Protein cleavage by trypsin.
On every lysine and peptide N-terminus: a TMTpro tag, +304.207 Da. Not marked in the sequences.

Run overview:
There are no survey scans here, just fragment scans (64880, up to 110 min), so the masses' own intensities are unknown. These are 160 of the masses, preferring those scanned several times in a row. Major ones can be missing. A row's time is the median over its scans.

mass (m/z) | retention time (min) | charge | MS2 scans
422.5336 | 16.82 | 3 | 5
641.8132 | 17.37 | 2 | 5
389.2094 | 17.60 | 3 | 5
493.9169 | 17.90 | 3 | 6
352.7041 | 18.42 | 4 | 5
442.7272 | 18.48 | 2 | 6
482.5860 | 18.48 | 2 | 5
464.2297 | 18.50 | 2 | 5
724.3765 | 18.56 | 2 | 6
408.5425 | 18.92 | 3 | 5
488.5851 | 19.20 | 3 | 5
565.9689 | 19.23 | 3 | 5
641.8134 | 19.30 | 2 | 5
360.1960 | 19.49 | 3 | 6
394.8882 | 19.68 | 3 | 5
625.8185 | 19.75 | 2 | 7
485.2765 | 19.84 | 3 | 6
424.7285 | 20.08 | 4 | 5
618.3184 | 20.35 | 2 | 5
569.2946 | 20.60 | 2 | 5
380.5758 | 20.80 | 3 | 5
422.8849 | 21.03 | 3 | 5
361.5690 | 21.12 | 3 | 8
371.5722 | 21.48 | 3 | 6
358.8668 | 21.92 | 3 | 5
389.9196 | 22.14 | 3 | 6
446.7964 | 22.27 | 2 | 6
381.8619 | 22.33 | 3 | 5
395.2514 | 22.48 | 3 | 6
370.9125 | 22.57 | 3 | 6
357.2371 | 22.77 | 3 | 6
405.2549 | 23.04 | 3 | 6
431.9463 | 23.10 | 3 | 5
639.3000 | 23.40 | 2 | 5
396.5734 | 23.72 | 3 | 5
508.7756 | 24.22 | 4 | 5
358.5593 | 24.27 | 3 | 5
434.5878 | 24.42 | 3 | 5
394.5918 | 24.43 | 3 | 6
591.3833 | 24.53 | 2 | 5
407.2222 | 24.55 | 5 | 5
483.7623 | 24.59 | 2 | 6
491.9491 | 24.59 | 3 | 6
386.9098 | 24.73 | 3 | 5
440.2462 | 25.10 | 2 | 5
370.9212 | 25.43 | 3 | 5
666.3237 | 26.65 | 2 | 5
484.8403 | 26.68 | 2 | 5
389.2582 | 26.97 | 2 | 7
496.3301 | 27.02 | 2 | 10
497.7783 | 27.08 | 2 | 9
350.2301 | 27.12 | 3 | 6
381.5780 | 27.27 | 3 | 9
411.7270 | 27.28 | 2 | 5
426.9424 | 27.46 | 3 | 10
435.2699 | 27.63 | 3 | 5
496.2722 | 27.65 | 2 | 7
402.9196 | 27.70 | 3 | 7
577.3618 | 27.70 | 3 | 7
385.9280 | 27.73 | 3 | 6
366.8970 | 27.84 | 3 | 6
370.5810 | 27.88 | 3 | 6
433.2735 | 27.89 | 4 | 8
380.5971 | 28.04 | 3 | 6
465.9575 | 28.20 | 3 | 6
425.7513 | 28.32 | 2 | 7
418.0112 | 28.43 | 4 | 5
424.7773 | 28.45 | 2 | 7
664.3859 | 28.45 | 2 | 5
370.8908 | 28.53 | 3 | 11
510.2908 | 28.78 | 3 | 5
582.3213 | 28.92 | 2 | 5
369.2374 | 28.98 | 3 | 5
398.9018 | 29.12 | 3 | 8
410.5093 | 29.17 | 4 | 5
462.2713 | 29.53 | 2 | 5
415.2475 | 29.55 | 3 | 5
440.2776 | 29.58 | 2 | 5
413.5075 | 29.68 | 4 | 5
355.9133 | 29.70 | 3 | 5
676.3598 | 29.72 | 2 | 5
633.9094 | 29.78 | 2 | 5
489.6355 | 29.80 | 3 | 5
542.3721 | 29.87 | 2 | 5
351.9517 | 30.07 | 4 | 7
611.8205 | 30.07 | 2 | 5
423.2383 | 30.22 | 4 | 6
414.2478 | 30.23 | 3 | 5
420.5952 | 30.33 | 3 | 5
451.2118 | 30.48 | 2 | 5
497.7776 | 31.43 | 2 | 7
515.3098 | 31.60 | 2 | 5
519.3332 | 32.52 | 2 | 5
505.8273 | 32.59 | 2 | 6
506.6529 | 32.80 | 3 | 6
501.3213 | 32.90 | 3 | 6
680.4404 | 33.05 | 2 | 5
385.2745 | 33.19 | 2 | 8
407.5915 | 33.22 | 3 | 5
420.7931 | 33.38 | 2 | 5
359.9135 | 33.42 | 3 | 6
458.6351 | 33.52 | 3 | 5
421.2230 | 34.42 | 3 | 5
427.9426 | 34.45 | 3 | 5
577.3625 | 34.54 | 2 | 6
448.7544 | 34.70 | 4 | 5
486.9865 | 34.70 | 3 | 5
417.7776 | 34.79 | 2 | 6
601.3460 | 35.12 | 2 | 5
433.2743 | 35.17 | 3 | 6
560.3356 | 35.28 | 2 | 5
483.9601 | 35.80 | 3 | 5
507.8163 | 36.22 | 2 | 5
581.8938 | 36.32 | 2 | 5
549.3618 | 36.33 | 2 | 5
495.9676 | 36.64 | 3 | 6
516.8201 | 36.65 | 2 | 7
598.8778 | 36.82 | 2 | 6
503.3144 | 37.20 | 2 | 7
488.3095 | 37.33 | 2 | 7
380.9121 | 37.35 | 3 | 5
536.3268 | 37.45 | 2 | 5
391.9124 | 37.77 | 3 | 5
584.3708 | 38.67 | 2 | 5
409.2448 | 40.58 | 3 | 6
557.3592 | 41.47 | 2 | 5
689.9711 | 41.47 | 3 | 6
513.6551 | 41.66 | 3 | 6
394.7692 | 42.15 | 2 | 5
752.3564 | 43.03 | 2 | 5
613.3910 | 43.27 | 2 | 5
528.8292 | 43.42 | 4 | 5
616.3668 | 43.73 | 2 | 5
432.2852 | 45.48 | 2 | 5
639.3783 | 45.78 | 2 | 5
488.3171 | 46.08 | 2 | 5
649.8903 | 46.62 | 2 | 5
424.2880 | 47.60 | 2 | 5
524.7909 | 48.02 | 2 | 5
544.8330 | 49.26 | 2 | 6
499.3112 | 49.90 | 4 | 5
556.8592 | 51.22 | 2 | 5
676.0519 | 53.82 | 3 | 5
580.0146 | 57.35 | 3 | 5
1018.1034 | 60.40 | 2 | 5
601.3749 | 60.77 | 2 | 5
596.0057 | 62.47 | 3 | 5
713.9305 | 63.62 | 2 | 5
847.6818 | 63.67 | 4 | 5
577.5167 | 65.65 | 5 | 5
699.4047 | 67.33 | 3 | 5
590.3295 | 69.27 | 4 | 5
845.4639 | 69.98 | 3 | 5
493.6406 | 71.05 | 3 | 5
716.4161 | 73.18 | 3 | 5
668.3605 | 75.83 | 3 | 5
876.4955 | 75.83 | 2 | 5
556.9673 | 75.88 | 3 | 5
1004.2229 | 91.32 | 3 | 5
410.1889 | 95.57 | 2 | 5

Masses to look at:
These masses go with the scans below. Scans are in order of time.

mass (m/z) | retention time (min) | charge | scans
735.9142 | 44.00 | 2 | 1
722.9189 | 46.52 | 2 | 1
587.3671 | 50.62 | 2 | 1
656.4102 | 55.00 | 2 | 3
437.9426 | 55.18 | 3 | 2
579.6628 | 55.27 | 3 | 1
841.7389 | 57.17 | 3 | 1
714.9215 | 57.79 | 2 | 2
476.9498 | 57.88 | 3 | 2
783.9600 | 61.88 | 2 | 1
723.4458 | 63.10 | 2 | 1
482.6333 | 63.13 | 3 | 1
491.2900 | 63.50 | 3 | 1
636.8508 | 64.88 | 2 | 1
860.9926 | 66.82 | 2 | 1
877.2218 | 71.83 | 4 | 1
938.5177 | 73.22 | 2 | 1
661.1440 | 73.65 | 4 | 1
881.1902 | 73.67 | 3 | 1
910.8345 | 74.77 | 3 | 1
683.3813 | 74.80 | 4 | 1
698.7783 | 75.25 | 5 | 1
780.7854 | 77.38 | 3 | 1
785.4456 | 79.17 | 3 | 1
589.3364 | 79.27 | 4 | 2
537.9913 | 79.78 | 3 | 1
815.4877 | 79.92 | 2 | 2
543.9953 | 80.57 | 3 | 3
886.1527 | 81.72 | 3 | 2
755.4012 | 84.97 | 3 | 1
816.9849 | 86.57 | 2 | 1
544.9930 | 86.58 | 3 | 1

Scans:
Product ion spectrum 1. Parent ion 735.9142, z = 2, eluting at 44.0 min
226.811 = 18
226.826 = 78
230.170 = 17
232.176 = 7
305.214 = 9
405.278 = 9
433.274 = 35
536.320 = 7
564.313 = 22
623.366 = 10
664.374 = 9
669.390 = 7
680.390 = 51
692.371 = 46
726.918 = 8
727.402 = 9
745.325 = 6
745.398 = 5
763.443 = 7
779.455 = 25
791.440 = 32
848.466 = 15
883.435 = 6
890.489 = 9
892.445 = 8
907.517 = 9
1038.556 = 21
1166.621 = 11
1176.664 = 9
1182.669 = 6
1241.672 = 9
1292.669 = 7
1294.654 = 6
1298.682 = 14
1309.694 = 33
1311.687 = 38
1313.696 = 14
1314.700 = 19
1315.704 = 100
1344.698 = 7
Peak identities: 623.37 y3 +GKD, 680.39 y4 +G, 779.46 y5 +V, 907.52 y6 +Q, 1038.56 y7 +M, 433.27 b1 +Q, 564.31 b2 +M, 692.37 b3 +Q, 791.44 b4 +V, 848.47 b5 +G, 669.39 b7 2+ +GK, 890.49 y6-NH3, 405.28 a1, 536.32 a2, 664.37 a3, 763.44 a4, 727.40 precursor-NH3 2+, 305.21 whole tag
Hits:
1) QMQVGGKD: confident, 99%

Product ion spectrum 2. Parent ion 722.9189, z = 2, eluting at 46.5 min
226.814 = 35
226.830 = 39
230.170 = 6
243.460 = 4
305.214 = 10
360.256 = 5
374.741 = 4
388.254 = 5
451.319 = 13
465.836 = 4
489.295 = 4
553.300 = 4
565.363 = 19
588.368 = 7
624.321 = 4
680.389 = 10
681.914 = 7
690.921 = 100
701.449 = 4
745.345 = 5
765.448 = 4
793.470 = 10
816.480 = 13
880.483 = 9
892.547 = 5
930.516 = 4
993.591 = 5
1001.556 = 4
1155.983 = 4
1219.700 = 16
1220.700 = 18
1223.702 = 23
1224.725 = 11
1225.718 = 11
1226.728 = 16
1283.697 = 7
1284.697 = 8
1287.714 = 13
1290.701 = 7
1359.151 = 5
Peak identities: 451.32 y1 +K, 565.36 y2 +N, 680.39 y3 +D, 793.47 y4 +I, 892.55 y5 +V, 993.59 y6 +T, 553.30 b2 +M[+15.9949]T, 765.45 b4 +VI, 880.48 b5 +D, 588.37 b3-CH4SO, 701.45 b4-CH4SO, 816.48 b5-CH4SO, 930.52 b6-CH4SO, 690.92 precursor-CH4SO 2+, 305.21 whole tag
Hits:
1) M[+15.9949]TVIDNK: confident, 99%

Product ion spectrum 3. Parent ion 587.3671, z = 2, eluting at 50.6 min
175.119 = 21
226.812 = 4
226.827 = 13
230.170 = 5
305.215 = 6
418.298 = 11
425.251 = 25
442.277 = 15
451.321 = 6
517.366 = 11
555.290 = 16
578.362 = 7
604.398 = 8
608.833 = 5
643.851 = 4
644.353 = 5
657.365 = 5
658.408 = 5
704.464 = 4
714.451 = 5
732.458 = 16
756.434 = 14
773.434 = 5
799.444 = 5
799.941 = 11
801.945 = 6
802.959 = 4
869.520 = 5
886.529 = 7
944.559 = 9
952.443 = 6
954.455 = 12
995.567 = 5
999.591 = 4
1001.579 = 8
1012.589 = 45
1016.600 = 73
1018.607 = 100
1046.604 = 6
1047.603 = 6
Peak identities: 175.12 y1 +R, 442.28 y4 +PGI, 657.37 y6 +SQ, 756.43 y7 +V, 418.30 b1 +L, 517.37 b2 +V, 604.40 b3 +S, 732.46 b4 +Q, 886.53 b6 +PG, 425.25 y4-NH3, 714.45 b4-H2O, 704.46 a4, 578.36 precursor-H2O 2+, 305.22 whole tag
Hits:
1) LVSQPGIR: confident, 99%

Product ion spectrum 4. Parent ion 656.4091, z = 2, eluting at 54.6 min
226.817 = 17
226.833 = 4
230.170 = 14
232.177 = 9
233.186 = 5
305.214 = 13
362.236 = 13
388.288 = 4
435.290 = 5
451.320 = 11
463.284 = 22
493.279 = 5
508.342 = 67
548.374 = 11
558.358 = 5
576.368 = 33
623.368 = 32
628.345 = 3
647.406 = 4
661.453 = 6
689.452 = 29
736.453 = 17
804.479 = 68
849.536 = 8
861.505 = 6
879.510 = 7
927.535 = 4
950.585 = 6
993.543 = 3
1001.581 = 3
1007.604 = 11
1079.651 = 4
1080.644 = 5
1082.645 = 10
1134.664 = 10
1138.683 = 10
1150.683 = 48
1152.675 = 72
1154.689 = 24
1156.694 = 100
Peak identities: 451.32 y1 +K, 508.34 y2 +G, 623.37 y3 +D, 736.45 y4 +I, 849.54 y5 +L, 950.59 y6 +T, 362.24 b1 +G, 463.28 b2 +T, 576.37 b3 +L, 689.45 b4 +I, 804.48 b5 +D, 861.51 b6 +G, 558.36 b3-H2O, 435.29 a2, 548.37 a3, 661.45 a4, 647.41 precursor-H2O 2+, 305.21 whole tag
Hits:
1) GTLIDGK: confident, 99%

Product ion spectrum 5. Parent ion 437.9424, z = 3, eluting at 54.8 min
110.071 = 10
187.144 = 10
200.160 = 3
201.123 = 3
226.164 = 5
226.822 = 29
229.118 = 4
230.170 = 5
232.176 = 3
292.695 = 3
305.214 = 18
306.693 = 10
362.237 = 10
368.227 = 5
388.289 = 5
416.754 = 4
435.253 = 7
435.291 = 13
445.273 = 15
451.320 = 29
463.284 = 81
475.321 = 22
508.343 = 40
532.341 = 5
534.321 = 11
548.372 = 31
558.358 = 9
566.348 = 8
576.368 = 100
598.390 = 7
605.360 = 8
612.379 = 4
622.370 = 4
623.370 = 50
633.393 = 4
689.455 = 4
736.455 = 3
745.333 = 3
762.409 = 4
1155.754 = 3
The same neutral mass as scan 4, in a different charge state and at about the same time. Recurring here: scan 4's b1, b2, b3, b4, y1, y2, y3 and y4.
Peak identities: 451.32 y1 +K, 226.16 y1 2+, 508.34 y2 +G, 623.37 y3 +D, 736.46 y4 +I, 362.24 b1 +G, 463.28 b2 +T, 576.37 b3 +L, 689.46 b4 +I, 605.36 y3-H2O, 445.27 b2-H2O, 558.36 b3-H2O, 435.29 a2, 548.37 a3, 201.12 int(ID-CO), 229.12 int(ID), 305.21 whole tag
Hits:
1) GTLIDGK: confident, 99%

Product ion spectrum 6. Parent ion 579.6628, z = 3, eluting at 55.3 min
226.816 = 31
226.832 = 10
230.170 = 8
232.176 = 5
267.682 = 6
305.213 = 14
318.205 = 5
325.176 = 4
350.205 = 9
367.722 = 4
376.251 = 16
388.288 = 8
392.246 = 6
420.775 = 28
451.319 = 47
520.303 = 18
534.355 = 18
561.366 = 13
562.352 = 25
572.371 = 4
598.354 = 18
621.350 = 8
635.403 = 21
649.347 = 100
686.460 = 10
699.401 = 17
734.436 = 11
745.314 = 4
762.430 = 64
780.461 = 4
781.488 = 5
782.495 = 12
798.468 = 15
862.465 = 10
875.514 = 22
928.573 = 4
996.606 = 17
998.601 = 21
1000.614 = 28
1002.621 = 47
Peak identities: 451.32 y1 +K, 598.35 y2 +M[+15.9949], 699.40 y3 +T, 350.21 y3 2+, 862.47 y4 +Y, 392.25 b1 +S, 520.30 b2 +Q, 649.35 b3 +E, 762.43 b4 +I, 875.51 b5 +I, 534.36 y2-CH4SO, 635.40 y3-CH4SO, 318.21 y3-CH4SO 2+, 798.47 y4-CH4SO, 621.35 a3, 734.44 a4, 305.21 whole tag
Hits:
1) SQEIIYTM[+15.9949]K: confident, 99%

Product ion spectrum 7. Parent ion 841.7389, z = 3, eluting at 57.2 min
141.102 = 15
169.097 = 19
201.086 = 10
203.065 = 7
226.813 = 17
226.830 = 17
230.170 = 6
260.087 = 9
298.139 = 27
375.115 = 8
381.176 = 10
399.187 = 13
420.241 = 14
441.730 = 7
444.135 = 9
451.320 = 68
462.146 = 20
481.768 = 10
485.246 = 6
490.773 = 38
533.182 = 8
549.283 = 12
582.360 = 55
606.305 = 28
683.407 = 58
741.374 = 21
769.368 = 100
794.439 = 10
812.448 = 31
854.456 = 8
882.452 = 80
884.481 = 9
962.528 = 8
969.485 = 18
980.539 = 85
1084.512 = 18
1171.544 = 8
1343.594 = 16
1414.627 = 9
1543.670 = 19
Peak identities: 451.32 y1 +K, 582.36 y2 +M, 683.41 y3 +T, 812.45 y4 +E, 980.54 y6 +PA, 490.77 y6 2+, 420.24 b1 +D, 549.28 b2 +E, 606.31 b3 +G, 769.37 b4 +Y, 882.45 b5 +I, 969.49 b6 +S, 1084.51 b7 +D, 1171.54 b8 +S, 1343.59 b10 +GD, 1414.63 b11 +A, 1543.67 b12 +E, 794.44 y4-H2O, 962.53 y6-H2O, 481.77 y6-H2O 2+, 741.37 a4, 854.46 a5, 141.10 int(PA-CO), 169.10 int(PA), 201.09 int(AE), 203.07 int(SD), 260.09 int(DSG), 298.14 int(AEP), 375.12 int(DSGD), 399.19 int(PAET)
Hits:
1) DEGYISDSGDAEPAETMK: confident, 99%

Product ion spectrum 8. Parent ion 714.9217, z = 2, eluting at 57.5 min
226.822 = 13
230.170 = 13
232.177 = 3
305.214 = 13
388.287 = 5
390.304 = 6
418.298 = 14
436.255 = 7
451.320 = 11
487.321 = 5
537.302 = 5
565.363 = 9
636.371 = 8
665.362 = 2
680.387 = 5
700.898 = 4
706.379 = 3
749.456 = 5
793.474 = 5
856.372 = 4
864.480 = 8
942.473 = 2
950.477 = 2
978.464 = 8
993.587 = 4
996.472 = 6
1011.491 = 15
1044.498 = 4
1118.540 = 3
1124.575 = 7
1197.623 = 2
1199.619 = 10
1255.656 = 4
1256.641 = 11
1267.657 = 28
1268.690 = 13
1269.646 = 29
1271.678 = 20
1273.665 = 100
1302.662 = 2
Compared with scan 2, this peptide measures about 15.99 Da lighter. Shared peaks include scan 2's y1, y2, y3, y4 and y6. Moved by the same mass: that scan's b2 to 537.30, b4 to 749.46, b5 to 864.48.
Peak identities: 451.32 y1 +K, 565.36 y2 +N, 680.39 y3 +D, 793.47 y4 +I, 993.59 y6 +TV, 436.26 b1 +M, 537.30 b2 +T, 636.37 b3 +V, 749.46 b4 +I, 864.48 b5 +D, 305.21 whole tag
Hits:
1) MTVIDNK: confident, 99%

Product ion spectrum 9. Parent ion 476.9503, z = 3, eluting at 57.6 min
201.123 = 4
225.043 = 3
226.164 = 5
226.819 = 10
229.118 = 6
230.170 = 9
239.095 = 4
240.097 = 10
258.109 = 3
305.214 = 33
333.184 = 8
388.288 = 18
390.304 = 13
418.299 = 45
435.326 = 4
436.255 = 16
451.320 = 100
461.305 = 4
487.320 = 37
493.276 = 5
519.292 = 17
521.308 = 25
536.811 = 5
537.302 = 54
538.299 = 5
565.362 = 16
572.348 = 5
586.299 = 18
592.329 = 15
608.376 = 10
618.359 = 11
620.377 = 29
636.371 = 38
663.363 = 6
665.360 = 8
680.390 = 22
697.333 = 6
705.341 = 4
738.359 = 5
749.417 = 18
Same neutral mass as scan 8, at another charge and at about the same time. Recurring here: that scan's b1, b2, b3, y1, y2 and y3.
Peak identities: 451.32 y1 +K, 226.16 y1 2+, 565.36 y2 +N, 680.39 y3 +D, 436.26 b1 +M, 537.30 b2 +T, 636.37 b3 +V, 663.36 y3-NH3, 519.29 b2-H2O, 618.36 b3-H2O, 608.38 a3, 201.12 int(TV), 229.12 int(ID), 305.21 whole tag
Hits:
1) MTVIDNK: confident, 99%

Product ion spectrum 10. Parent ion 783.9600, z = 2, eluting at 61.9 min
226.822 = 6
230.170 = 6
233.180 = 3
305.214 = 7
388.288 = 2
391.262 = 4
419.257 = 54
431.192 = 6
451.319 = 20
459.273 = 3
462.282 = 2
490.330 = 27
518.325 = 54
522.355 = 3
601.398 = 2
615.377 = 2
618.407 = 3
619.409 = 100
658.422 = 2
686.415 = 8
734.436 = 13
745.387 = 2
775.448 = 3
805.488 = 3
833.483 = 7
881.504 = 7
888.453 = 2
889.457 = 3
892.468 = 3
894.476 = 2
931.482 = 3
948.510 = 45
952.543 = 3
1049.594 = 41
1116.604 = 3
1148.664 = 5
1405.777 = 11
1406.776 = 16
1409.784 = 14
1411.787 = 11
Peak identities: 451.32 y1 +K, 522.36 y2 +A, 619.41 y3 +P, 734.44 y4 +D, 881.50 y5 +F, 952.54 y6 +A, 1049.59 y7 +P, 1148.66 y8 +V, 419.26 b1 +N, 518.33 b2 +V, 615.38 b3 +P, 686.42 b4 +A, 833.48 b5 +F, 948.51 b6 +D, 1116.60 b8 +PA, 601.40 y3-H2O, 931.48 b6-NH3, 391.26 a1, 490.33 a2, 658.42 a4, 805.49 a5, 775.45 precursor-NH3 2+, 431.19 int(PAFD), 305.21 whole tag
Hits:
1) NVPAFDPAK: confident, 99%

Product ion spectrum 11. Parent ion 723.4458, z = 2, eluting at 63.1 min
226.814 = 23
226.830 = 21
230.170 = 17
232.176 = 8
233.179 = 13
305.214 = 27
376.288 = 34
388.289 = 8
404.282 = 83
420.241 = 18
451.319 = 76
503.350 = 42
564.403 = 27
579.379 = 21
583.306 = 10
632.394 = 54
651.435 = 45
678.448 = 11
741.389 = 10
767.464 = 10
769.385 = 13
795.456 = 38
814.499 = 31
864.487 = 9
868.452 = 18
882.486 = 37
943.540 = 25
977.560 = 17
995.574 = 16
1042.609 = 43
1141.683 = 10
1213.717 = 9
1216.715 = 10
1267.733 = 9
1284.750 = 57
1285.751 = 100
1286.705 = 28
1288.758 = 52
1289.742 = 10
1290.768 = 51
Peak identities: 451.32 y1 +K, 564.40 y2 +I, 651.44 y3 +S, 814.50 y4 +Y, 943.54 y5 +E, 1042.61 y6 +V, 404.28 b1 +V, 503.35 b2 +V, 632.39 b3 +E, 795.46 b4 +Y, 882.49 b5 +S, 995.57 b6 +I, 977.56 b6-H2O, 376.29 a1, 767.46 a4, 305.21 whole tag
Hits:
1) VVEYSIK: confident, 99%
Looks chimeric with: DYWVGAK/2 at m/z 723.92, with 579.38 y3, 583.31 b2, 678.45 y4, 769.39 b3, 868.45 b4

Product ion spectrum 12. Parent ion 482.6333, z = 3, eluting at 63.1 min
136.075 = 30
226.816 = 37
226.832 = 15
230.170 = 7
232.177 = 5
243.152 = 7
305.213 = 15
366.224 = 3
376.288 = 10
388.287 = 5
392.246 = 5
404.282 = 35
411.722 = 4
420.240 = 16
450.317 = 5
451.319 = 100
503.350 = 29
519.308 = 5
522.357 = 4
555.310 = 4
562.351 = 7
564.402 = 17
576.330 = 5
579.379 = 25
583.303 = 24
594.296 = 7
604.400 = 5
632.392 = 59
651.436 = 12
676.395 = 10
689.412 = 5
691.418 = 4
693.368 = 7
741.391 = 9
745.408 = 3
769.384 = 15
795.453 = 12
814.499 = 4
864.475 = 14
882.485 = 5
Same neutral mass as scan 11, at another charge and at about the same time. The peaks in common include scan 11's b2, b3, b4, b5, y1, y2, y3 and y4.
Peak identities: 451.32 y1 +K, 564.40 y2 +I, 651.44 y3 +S, 814.50 y4 +Y, 404.28 b1 +V, 503.35 b2 +V, 632.39 b3 +E, 795.45 b4 +Y, 882.49 b5 +S, 864.48 b5-H2O, 376.29 a1, 604.40 a3, 136.08 imm Y, 305.21 whole tag
Hits:
1) VVEYSIK: confident, 99%

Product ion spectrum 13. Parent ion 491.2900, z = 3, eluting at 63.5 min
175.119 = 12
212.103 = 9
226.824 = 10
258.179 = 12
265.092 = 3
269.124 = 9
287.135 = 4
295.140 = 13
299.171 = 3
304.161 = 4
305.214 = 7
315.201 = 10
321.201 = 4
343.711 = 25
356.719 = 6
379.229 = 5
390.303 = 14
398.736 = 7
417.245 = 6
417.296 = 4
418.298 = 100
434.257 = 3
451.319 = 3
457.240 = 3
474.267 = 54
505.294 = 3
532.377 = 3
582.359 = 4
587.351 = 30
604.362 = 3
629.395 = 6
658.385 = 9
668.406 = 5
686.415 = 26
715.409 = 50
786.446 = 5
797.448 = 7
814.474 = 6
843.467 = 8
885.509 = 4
Peak identities: 175.12 y1 +R, 304.16 y2 +E, 417.25 y3 +I, 474.27 y4 +G, 587.35 y5 +L, 658.39 y6 +A, 715.41 y7 +G, 786.45 y8 +A, 843.47 y9 +G, 418.30 b1 +L, 629.40 b3 +PN, 686.42 b4 +G, 814.47 b6 +AG, 885.51 b7 +A, 287.14 y2-NH3, 457.24 y4-NH3, 668.41 b4-H2O, 797.45 b6-NH3, 390.30 a1, 212.10 int(PN), 269.12 int(PNG), 299.17 int(GALG), 305.21 whole tag
Hits:
1) LPNGAGALGIER: confident, 99%

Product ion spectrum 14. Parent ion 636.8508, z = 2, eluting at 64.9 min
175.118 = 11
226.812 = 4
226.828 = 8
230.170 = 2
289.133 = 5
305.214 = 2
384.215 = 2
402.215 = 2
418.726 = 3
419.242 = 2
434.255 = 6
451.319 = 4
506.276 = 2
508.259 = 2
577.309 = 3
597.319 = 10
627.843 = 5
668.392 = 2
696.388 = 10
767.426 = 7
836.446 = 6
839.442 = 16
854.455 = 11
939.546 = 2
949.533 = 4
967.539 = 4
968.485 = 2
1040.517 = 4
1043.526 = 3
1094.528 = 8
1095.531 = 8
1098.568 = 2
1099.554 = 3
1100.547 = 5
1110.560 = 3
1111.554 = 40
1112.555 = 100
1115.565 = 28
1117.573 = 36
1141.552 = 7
Peak identities: 175.12 y1 +R, 419.24 y3 +LM, 506.28 y4 +S, 577.31 y5 +A, 839.44 y7 +YV, 434.26 b1 +E, 597.32 b2 +Y, 696.39 b3 +V, 767.43 b4 +A, 854.46 b5 +S, 967.54 b6 +L, 289.13 y2-NH3, 402.22 y3-NH3, 836.45 b5-H2O, 949.53 b6-H2O, 668.39 a3, 939.55 a6, 627.84 precursor-H2O 2+, 305.21 whole tag
Hits:
1) EYVASLMR: confident, 99%

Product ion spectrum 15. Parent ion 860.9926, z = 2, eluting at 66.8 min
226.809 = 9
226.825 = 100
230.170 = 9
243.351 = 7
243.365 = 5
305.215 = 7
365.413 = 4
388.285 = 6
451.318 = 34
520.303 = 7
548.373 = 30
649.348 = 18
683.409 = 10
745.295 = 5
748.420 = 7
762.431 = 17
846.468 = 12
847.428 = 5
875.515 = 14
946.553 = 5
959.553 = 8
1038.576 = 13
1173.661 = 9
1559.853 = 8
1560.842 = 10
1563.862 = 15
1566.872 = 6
Relative to scan 6, this peptide measures about 16.00 Da lighter. Recurring here: scan 6's b2, b3, b4, b5 and y1. Shifted by that mass: scan 6's y3 to 683.41, y4 to 846.47.
Peak identities: 451.32 y1 +K, 683.41 y3 +TM, 846.47 y4 +Y, 959.55 y5 +I, 520.30 b2 +SQ, 649.35 b3 +E, 762.43 b4 +I, 875.52 b5 +I, 1038.58 b6 +Y, 305.22 whole tag
Hits:
1) SQEIIYTMK: confident, 99%

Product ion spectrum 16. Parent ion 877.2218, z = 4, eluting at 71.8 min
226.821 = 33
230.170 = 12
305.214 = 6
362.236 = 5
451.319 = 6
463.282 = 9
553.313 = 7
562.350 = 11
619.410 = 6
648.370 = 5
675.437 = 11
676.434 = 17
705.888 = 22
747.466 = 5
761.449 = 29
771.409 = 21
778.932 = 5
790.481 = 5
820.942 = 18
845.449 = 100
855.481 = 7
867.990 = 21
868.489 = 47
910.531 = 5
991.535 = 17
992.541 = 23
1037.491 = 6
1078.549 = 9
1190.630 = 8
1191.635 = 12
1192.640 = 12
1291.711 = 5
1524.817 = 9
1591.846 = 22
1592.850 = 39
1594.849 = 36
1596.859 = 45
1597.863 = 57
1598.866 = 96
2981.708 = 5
Peak identities: 451.32 y1 +K, 619.41 y3 +PA, 676.43 y4 +G, 747.47 y5 +A, 910.53 y6 +Y, 1037.49 b7, 305.21 whole tag
Hits:
1) M[+15.9949]DNGEGLPQYIKDHPIYYAGPAK: probable, 90%
Looks chimeric with: GTVLNSDISSVISR/2 at m/z 876.49, with 463.28 b2, 562.35 b3, 648.37 y6, 675.44 b4, 761.45 y7, 991.54 b7, 1190.63 y11

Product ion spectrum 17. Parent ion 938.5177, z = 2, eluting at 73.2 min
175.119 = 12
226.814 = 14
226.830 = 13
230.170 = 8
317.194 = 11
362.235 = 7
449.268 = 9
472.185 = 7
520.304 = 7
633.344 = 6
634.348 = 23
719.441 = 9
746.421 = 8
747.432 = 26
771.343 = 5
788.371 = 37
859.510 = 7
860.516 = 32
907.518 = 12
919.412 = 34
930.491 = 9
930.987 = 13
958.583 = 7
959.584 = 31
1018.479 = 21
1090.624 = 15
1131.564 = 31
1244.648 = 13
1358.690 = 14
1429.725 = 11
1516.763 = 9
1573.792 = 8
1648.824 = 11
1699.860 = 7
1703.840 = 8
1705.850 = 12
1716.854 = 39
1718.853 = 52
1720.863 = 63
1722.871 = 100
Peak identities: no assignments
Hits: no confident match
Seems to contain ions of: GSANILVMPNMEAAR/2 at m/z 939.50, with 175.12 y1, 317.19 y3, 449.27 b2, 520.30 b3, 634.35 b4, 747.43 b5, 788.37 y7, 860.52 b6, 919.41 y8, 959.58 b7, 1018.48 y9, 1090.62 b8, 1131.56 y10, 1244.65 y11, 1358.69 y12, 1429.73 y13, 1516.76 y14

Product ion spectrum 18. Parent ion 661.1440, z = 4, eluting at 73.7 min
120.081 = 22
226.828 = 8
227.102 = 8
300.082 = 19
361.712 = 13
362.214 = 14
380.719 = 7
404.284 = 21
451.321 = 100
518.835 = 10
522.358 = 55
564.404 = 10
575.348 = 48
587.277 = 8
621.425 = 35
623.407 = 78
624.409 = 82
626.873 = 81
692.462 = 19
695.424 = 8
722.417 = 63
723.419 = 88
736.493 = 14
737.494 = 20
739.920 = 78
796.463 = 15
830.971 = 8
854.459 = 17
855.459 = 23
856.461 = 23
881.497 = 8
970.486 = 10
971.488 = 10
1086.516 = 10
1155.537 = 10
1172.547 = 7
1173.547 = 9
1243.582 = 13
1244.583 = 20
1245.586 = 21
Peak identities: 451.32 y1 +K, 564.40 y2 +L, 621.43 y3 +G, 692.46 y4 +A, 518.84 b4 2+, 626.87 b6 2+ +SE, 739.92 b8 2+ +PE, 796.46 b9 2+ +L, 830.97 b10-H2O 2+, 881.50 b11-H2O 2+
Hits:
1) KALDSEPELSTAVAGLK: confident, 99%
Looks chimeric with: VGNFMDDSAITAK/3 at m/z 659.69, with 522.36 y2, 575.35 b3, 623.41 y3, 722.42 b4, 736.49 y4

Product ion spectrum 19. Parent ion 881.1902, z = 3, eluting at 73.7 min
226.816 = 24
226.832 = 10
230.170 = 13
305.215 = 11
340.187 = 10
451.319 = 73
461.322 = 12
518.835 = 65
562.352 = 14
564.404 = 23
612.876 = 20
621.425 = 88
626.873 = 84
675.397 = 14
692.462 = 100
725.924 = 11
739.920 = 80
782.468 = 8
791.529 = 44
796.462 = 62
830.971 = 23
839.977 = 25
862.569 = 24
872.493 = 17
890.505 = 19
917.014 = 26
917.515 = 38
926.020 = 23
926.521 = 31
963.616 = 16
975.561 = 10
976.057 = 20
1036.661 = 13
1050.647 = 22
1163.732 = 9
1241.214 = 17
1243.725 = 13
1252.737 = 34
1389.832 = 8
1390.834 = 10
Same neutral mass as scan 18, in a different charge state and at about the same time. Recurring here: scan 18's b4 2+, b6 2+, b8 2+, b9 2+, y1, y2, y3 and y4.
Peak identities: 451.32 y1 +K, 564.40 y2 +L, 621.43 y3 +G, 692.46 y4 +A, 791.53 y5 +V, 862.57 y6 +A, 963.62 y7 +T, 1050.65 y8 +S, 1163.73 y9 +L, 1389.83 y11 +PE, 917.52 y15 2+, 461.32 b3 2+ +KAL, 1036.66 b4 +D, 518.84 b4 2+, 562.35 b5 2+ +S, 1252.74 b6 +E, 626.87 b6 2+, 675.40 b7 2+ +P, 739.92 b8 2+ +E, 796.46 b9 2+ +L, 839.98 b10 2+ +S, 890.51 b11 2+ +T, 926.02 b12 2+ +A, 975.56 b13 2+ +V, 830.97 b10-H2O 2+, 917.01 b12-H2O 2+, 340.19 int(PEL), 305.22 whole tag, 926.52 b12 2+ isotope, 976.06 b13 2+ isotope, 1390.83 y11 isotope
Hits:
1) KALDSEPELSTAVAGLK: confident, 99%

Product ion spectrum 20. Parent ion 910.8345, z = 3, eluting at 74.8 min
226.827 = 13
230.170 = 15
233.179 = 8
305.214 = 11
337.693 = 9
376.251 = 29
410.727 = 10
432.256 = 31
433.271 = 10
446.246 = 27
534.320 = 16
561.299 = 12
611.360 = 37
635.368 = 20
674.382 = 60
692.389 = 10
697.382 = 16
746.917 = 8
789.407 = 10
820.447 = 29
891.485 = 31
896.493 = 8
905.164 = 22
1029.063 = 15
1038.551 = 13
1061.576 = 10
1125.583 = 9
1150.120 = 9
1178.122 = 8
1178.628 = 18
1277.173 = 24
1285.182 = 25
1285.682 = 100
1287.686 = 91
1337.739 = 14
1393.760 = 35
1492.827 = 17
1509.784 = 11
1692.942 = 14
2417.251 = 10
Peak identities: 432.26 y4, 561.30 y5 +E, 674.38 y6 +I, 337.69 y6 2+, 789.41 y7 +D, 611.36 y8 2+ +K, 1393.76 y10 +GD, 697.38 y10 2+, 1492.83 y11 +V, 746.92 y11 2+, 1692.94 y13 +SL, 1178.12 y20 2+, 376.25 b1 +A, 433.27 b2 +G, 534.32 b3 +T, 635.37 b4 +T, 692.39 b5 +G, 820.45 b6 +Q, 891.49 b7 +A, 1038.55 b8 +F, 1125.58 b9 +S, 1337.74 b11 +LV, 1509.78 b13 +GD, 1029.06 b15 2+ +KD, 1150.12 b17 2+ +IE, 905.16 precursor-NH3 3+, 305.21 whole tag, 1178.63 y20 2+ isotope
Hits:
1) AGTTGQAFSLVGDKDIESLGR: confident, 99%

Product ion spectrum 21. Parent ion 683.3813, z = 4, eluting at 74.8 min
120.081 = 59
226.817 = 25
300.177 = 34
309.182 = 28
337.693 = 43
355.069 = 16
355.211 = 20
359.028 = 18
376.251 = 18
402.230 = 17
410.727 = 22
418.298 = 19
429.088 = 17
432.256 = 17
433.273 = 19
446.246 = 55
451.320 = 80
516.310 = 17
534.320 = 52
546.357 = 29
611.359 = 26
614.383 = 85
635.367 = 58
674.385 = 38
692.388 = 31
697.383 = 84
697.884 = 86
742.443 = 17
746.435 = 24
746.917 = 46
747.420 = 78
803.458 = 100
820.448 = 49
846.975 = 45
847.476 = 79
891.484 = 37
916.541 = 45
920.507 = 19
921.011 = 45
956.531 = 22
The same neutral mass as scan 20, at another charge and at about the same time. The peaks in common include scan 20's b6, b7, y4, y6, y6 2+, y8 2+, y10 2+ and y11 2+.
Peak identities: 432.26 y4, 674.39 y6 +IE, 337.69 y6 2+, 611.36 y8 2+ +KD, 446.25 y9 3+ +D, 697.38 y10 2+ +G, 746.92 y11 2+ +V, 803.46 y12 2+ +L, 846.98 y13 2+ +S, 920.51 y14 2+ +F, 376.25 b1 +A, 433.27 b2 +G, 534.32 b3 +T, 635.37 b4 +T, 692.39 b5 +G, 820.45 b6 +Q, 891.48 b7 +A, 516.31 b3-H2O, 120.08 imm F, 697.88 y10 2+ isotope, 747.42 y11 2+ isotope, 847.48 y13 2+ isotope
Hits:
1) AGTTGQAFSLVGDKDIESLGR: confident, 99%

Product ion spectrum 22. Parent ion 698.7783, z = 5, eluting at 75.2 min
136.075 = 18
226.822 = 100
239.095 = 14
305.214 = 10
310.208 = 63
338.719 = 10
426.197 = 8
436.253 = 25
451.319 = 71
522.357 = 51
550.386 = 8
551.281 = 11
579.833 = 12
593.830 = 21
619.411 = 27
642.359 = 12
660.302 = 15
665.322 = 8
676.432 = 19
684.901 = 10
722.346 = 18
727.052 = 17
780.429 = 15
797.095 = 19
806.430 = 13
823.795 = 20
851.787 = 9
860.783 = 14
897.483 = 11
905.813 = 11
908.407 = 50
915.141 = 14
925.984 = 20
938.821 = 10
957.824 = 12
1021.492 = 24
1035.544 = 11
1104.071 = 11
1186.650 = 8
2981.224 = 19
Relative to scan 16, this peptide measures about 16.00 Da lighter. Recurring here: scan 16's y1, y3 and y4. Moved by the same mass: that scan's b7 to 1021.49.
Peak identities: 451.32 y1 +K, 522.36 y2 +A, 619.41 y3 +P, 310.21 y3 2+, 676.43 y4 +G, 338.72 y4 2+, 823.80 y16 3+, 436.25 b1 +M, 551.28 b2 +D, 665.32 b3 +N, 722.35 b4 +G, 908.41 b6 +EG, 1021.49 b7 +L, 1035.54 b13 2+, 1104.07 b14 2+ +H, 806.43 b16 3+ +PI, 860.78 b17 3+ +Y, 915.14 b18 3+ +Y, 938.82 b19 3+ +A, 957.82 b20 3+ +G, 136.08 imm Y, 305.21 whole tag
Hits:
1) MDNGEGLPQYIKDHPIYYAGPAK: confident, 99%

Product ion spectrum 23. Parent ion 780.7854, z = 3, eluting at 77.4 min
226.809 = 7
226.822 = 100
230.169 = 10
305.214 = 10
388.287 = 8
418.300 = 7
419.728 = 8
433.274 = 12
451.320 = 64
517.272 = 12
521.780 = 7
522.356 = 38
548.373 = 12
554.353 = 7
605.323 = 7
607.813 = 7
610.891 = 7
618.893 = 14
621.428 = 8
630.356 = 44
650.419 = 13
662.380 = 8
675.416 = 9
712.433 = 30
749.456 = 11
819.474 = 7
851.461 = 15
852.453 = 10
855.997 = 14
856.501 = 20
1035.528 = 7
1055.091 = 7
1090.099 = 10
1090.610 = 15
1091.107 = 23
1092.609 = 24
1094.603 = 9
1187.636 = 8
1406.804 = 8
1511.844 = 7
Peak identities: 517.27 y5, 630.36 y6 +L, 433.27 b1 +Q, 554.35 b4 2+ +LEK, 610.89 b5 2+ +L, 675.42 b6 2+ +E, 856.00 b9 2+ +FVD, 305.21 whole tag, 856.50 b9 2+ isotope
Hits:
1) QLEKLEFVDLPASSR: probable, 90%

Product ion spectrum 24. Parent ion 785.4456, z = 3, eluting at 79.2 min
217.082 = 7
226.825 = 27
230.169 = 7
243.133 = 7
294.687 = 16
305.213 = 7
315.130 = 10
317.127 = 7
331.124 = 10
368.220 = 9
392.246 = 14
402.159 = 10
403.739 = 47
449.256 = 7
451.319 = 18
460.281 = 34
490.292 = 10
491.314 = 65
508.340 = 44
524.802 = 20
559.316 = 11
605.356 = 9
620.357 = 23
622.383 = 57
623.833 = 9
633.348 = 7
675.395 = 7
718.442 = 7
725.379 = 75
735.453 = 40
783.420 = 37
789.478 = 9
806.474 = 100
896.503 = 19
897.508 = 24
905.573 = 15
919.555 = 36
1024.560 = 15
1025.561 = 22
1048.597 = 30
Peak identities: 451.32 y1 +K, 508.34 y2 +G, 622.38 y3 +N, 905.57 y6 +VAL, 392.25 b1 +S, 491.31 b2 +V, 806.47 b5 +PFA, 919.56 b6 +L, 1048.60 b7 +E, 605.36 y3-NH3, 718.44 y4-NH3, 789.48 y5-NH3, 217.08 int(ES), 243.13 int(LE), 315.13 int(ENA), 331.12 int(SEN), 402.16 int(SENA), 305.21 whole tag
Hits:
1) SVPFALESENAVALNGK: confident, 99%

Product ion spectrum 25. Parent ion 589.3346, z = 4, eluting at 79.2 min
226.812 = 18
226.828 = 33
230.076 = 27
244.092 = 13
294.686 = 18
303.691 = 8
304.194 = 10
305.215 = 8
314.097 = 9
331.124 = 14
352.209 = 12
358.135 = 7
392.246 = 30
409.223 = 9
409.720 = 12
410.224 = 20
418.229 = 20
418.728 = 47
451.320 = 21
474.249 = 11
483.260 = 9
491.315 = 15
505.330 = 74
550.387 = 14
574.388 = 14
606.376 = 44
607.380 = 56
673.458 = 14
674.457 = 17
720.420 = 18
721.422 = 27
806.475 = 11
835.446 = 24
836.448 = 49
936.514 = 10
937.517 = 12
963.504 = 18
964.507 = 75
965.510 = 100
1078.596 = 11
Same neutral mass as scan 24, in a different charge state and at about the same time. The peaks in common include that scan's b1, b2, b5 and y1.
Peak identities: 451.32 y1 +K, 392.25 b1 +S, 491.32 b2 +V, 806.48 b5 +PFA, 305.22 whole tag
Hits:
1) SVPFALESENAVALNGK: probable, 90%

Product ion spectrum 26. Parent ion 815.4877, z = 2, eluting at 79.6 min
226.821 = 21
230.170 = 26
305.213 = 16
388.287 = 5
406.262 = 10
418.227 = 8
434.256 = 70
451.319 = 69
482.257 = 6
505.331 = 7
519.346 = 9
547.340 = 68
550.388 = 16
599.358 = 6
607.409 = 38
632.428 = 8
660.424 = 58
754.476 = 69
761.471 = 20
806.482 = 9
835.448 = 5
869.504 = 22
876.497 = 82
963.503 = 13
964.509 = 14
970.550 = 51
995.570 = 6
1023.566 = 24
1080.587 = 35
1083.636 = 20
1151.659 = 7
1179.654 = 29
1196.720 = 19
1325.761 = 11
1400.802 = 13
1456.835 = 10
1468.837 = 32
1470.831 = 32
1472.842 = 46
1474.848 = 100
Peak identities: 451.32 y1 +K, 550.39 y2 +V, 607.41 y3 +G, 754.48 y4 +F, 869.50 y5 +D, 970.55 y6 +T, 1083.64 y7 +I, 1196.72 y8 +L, 434.26 b1 +E, 547.34 b2 +L, 660.42 b3 +I, 761.47 b4 +T, 876.50 b5 +D, 1023.57 b6 +F, 1080.59 b7 +G, 1179.65 b8 +V, 406.26 a1, 519.35 a2, 632.43 a3, 995.57 a6, 1151.66 a8, 806.48 precursor-H2O 2+, 305.21 whole tag
Hits:
1) ELITDFGVK: confident, 99%

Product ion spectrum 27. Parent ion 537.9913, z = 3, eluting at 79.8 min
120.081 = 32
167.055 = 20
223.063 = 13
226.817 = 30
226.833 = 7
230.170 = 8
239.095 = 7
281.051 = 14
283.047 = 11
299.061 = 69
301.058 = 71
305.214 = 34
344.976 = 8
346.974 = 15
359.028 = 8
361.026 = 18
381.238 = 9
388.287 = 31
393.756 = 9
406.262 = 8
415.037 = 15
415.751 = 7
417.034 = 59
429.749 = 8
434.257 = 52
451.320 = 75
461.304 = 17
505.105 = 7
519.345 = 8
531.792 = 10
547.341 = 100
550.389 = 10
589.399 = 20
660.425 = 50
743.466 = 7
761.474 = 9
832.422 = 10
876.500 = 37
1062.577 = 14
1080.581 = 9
Peak identities: no assignments
Hits: unidentified

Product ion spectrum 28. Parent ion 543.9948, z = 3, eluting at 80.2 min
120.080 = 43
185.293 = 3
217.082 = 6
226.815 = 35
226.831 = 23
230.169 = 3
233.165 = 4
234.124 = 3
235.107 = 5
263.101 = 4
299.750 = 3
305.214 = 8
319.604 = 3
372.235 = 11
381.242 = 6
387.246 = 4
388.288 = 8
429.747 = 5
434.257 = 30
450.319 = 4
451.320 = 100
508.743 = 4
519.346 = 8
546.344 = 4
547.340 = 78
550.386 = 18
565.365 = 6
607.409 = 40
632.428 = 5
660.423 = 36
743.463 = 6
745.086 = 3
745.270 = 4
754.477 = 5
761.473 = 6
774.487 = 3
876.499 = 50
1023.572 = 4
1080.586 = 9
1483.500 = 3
Same neutral mass as scan 26, in a different charge state. Recurring here: that scan's b4, b5, b6, b7, y1, y2, y3 and y4.
Peak identities: 451.32 y1 +K, 550.39 y2 +V, 607.41 y3 +G, 754.48 y4 +F, 434.26 b1 +E, 547.34 b2 +L, 660.42 b3 +I, 761.47 b4 +T, 876.50 b5 +D, 1023.57 b6 +F, 1080.59 b7 +G, 743.46 b4-H2O, 519.35 a2, 632.43 a3, 217.08 int(TD), 235.11 int(DF-CO), 263.10 int(DF), 120.08 imm F, 305.21 whole tag
Hits:
1) ELITDFGVK: confident, 99%

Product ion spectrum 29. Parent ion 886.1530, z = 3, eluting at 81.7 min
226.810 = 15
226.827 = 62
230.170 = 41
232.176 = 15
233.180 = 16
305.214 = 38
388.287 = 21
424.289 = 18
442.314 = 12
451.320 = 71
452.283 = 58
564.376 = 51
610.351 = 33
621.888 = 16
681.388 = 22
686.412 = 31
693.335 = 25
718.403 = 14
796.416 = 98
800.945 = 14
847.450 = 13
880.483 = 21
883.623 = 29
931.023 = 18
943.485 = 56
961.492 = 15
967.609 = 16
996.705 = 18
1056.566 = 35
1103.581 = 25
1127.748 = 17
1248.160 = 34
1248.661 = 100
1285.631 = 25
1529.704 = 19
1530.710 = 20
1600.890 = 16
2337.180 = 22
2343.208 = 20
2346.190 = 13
Peak identities: 451.32 y1 +K, 883.62 y2 +K, 442.31 y2 2+, 996.71 y3 +L, 1127.75 y4 +M, 564.38 y4 2+, 621.89 y5 2+ +D, 686.41 y6 2+ +E, 1600.89 y8 +ND, 800.95 y8 2+, 931.02 y10 2+ +FI, 452.28 b1 +F, 610.35 b3 +GT, 681.39 b4 +A, 796.42 b5 +D, 943.49 b6 +F, 1056.57 b7 +I, 1285.63 b9 +ND, 1529.70 b11 +ED, 424.29 a1, 880.48 precursor-NH3 3+, 305.21 whole tag, 1530.71 b11 isotope
Hits:
1) FGTADFINDEDMLKK: confident, 99%

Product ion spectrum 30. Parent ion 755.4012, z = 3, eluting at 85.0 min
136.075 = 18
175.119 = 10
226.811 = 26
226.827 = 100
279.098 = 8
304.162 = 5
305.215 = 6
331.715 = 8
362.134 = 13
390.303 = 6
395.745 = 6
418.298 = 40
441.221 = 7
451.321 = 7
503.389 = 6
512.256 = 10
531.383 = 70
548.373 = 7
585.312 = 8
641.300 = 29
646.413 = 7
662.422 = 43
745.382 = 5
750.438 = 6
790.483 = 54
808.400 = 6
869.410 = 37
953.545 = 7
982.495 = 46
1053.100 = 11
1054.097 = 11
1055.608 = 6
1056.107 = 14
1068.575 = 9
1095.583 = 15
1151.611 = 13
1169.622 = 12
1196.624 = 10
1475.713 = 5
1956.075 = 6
Peak identities: 175.12 y1 +R, 304.16 y2 +E, 441.22 y3 +H, 512.26 y4 +A, 641.30 y5 +E, 869.41 y7 +ID, 982.50 y8 +I, 1095.58 y9 +I, 1196.62 y10 +T, 418.30 b1 +L, 531.38 b2 +L, 662.42 b3 +M, 790.48 b4 +Q, 953.55 b5 +Y, 1068.58 b6 +D, 1169.62 b7 +T, 1151.61 b7-H2O, 390.30 a1, 503.39 a2, 279.10 int(YD), 136.08 imm Y, 305.22 whole tag
Hits:
1) LLMQYDTIIIDEAHER: confident, 99%

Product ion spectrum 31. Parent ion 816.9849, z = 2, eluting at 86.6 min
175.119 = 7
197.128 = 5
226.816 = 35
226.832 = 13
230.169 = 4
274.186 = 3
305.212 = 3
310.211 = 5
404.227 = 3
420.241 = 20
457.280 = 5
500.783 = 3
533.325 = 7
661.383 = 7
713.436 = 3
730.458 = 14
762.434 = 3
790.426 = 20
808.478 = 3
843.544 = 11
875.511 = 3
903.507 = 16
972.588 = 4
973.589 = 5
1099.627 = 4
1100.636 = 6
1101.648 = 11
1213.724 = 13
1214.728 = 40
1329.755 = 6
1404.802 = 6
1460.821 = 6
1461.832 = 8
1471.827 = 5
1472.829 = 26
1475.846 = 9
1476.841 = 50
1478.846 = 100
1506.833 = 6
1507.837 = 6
Peak identities: 175.12 y1 +R, 274.19 y2 +V, 730.46 y6, 843.54 y7 +I, 972.59 y8 +E, 1100.64 y9 +Q, 1213.72 y10 +L, 420.24 b1 +D, 533.33 b2 +L, 661.38 b3 +Q, 790.43 b4 +E, 903.51 b5 +I, 1099.63 b7 +PV, 404.23 y3-NH3, 713.44 y6-NH3, 762.43 a4, 875.51 a5, 808.48 precursor-NH3 2+, 310.21 int(IPV), 457.28 int(PVIF), 305.21 whole tag
Hits:
1) DLQEIPVIFVR: confident, 99%

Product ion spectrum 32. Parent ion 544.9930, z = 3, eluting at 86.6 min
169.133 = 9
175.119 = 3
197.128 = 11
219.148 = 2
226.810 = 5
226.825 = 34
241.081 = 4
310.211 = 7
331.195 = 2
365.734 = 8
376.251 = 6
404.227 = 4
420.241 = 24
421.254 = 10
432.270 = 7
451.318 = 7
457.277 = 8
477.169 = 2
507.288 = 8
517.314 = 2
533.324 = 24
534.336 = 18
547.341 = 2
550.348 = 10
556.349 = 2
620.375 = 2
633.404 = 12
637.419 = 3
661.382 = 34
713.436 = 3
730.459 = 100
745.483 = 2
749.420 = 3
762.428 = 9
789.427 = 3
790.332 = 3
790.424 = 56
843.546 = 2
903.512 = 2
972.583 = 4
The same neutral mass as scan 31, in a different charge state and at about the same time. Shared peaks include that scan's b2, b3, b4, b5, y1, y6, y7 and y8.
Peak identities: 175.12 y1 +R, 421.25 y3 +FV, 534.34 y4 +I, 633.40 y5 +V, 730.46 y6 +P, 365.73 y6 2+, 843.55 y7 +I, 972.58 y8 +E, 420.24 b1 +D, 533.32 b2 +L, 661.38 b3 +Q, 790.42 b4 +E, 903.51 b5 +I, 404.23 y3-NH3, 517.31 y4-NH3, 713.44 y6-NH3, 762.43 a4, 169.13 int(PV-CO), 197.13 int(PV), 310.21 int(IPV), 457.28 int(PVIF), 556.35 int(PVIFV)
Hits:
1) DLQEIPVIFVR: confident, 99%

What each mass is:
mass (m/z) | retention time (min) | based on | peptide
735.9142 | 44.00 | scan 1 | QMQVGGKD
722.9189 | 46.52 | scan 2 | M[+15.9949]TVIDNK
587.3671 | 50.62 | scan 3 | LVSQPGIR
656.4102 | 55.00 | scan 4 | GTLIDGK
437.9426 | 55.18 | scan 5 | GTLIDGK
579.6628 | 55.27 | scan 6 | SQEIIYTM[+15.9949]K
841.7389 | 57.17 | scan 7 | DEGYISDSGDAEPAETMK
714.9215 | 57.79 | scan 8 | MTVIDNK
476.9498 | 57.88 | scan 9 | MTVIDNK
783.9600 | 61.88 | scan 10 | NVPAFDPAK
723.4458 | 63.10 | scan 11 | VVEYSIK
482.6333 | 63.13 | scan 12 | VVEYSIK
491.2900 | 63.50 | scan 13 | LPNGAGALGIER
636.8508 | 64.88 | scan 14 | EYVASLMR
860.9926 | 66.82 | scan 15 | SQEIIYTMK
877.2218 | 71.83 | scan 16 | M[+15.9949]DNGEGLPQYIKDHPIYYAGPAK
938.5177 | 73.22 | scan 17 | unknown
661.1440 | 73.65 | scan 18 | KALDSEPELSTAVAGLK
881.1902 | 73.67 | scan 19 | KALDSEPELSTAVAGLK
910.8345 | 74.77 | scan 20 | AGTTGQAFSLVGDKDIESLGR
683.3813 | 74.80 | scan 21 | AGTTGQAFSLVGDKDIESLGR
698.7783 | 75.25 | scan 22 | MDNGEGLPQYIKDHPIYYAGPAK
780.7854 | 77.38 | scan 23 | QLEKLEFVDLPASSR
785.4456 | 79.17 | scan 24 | SVPFALESENAVALNGK
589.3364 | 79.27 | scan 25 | SVPFALESENAVALNGK
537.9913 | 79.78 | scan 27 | unknown
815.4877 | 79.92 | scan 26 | ELITDFGVK
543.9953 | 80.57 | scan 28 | ELITDFGVK
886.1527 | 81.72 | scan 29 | FGTADFINDEDMLKK
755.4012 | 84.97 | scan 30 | LLMQYDTIIIDEAHER
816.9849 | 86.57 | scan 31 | DLQEIPVIFVR
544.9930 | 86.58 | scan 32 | DLQEIPVIFVR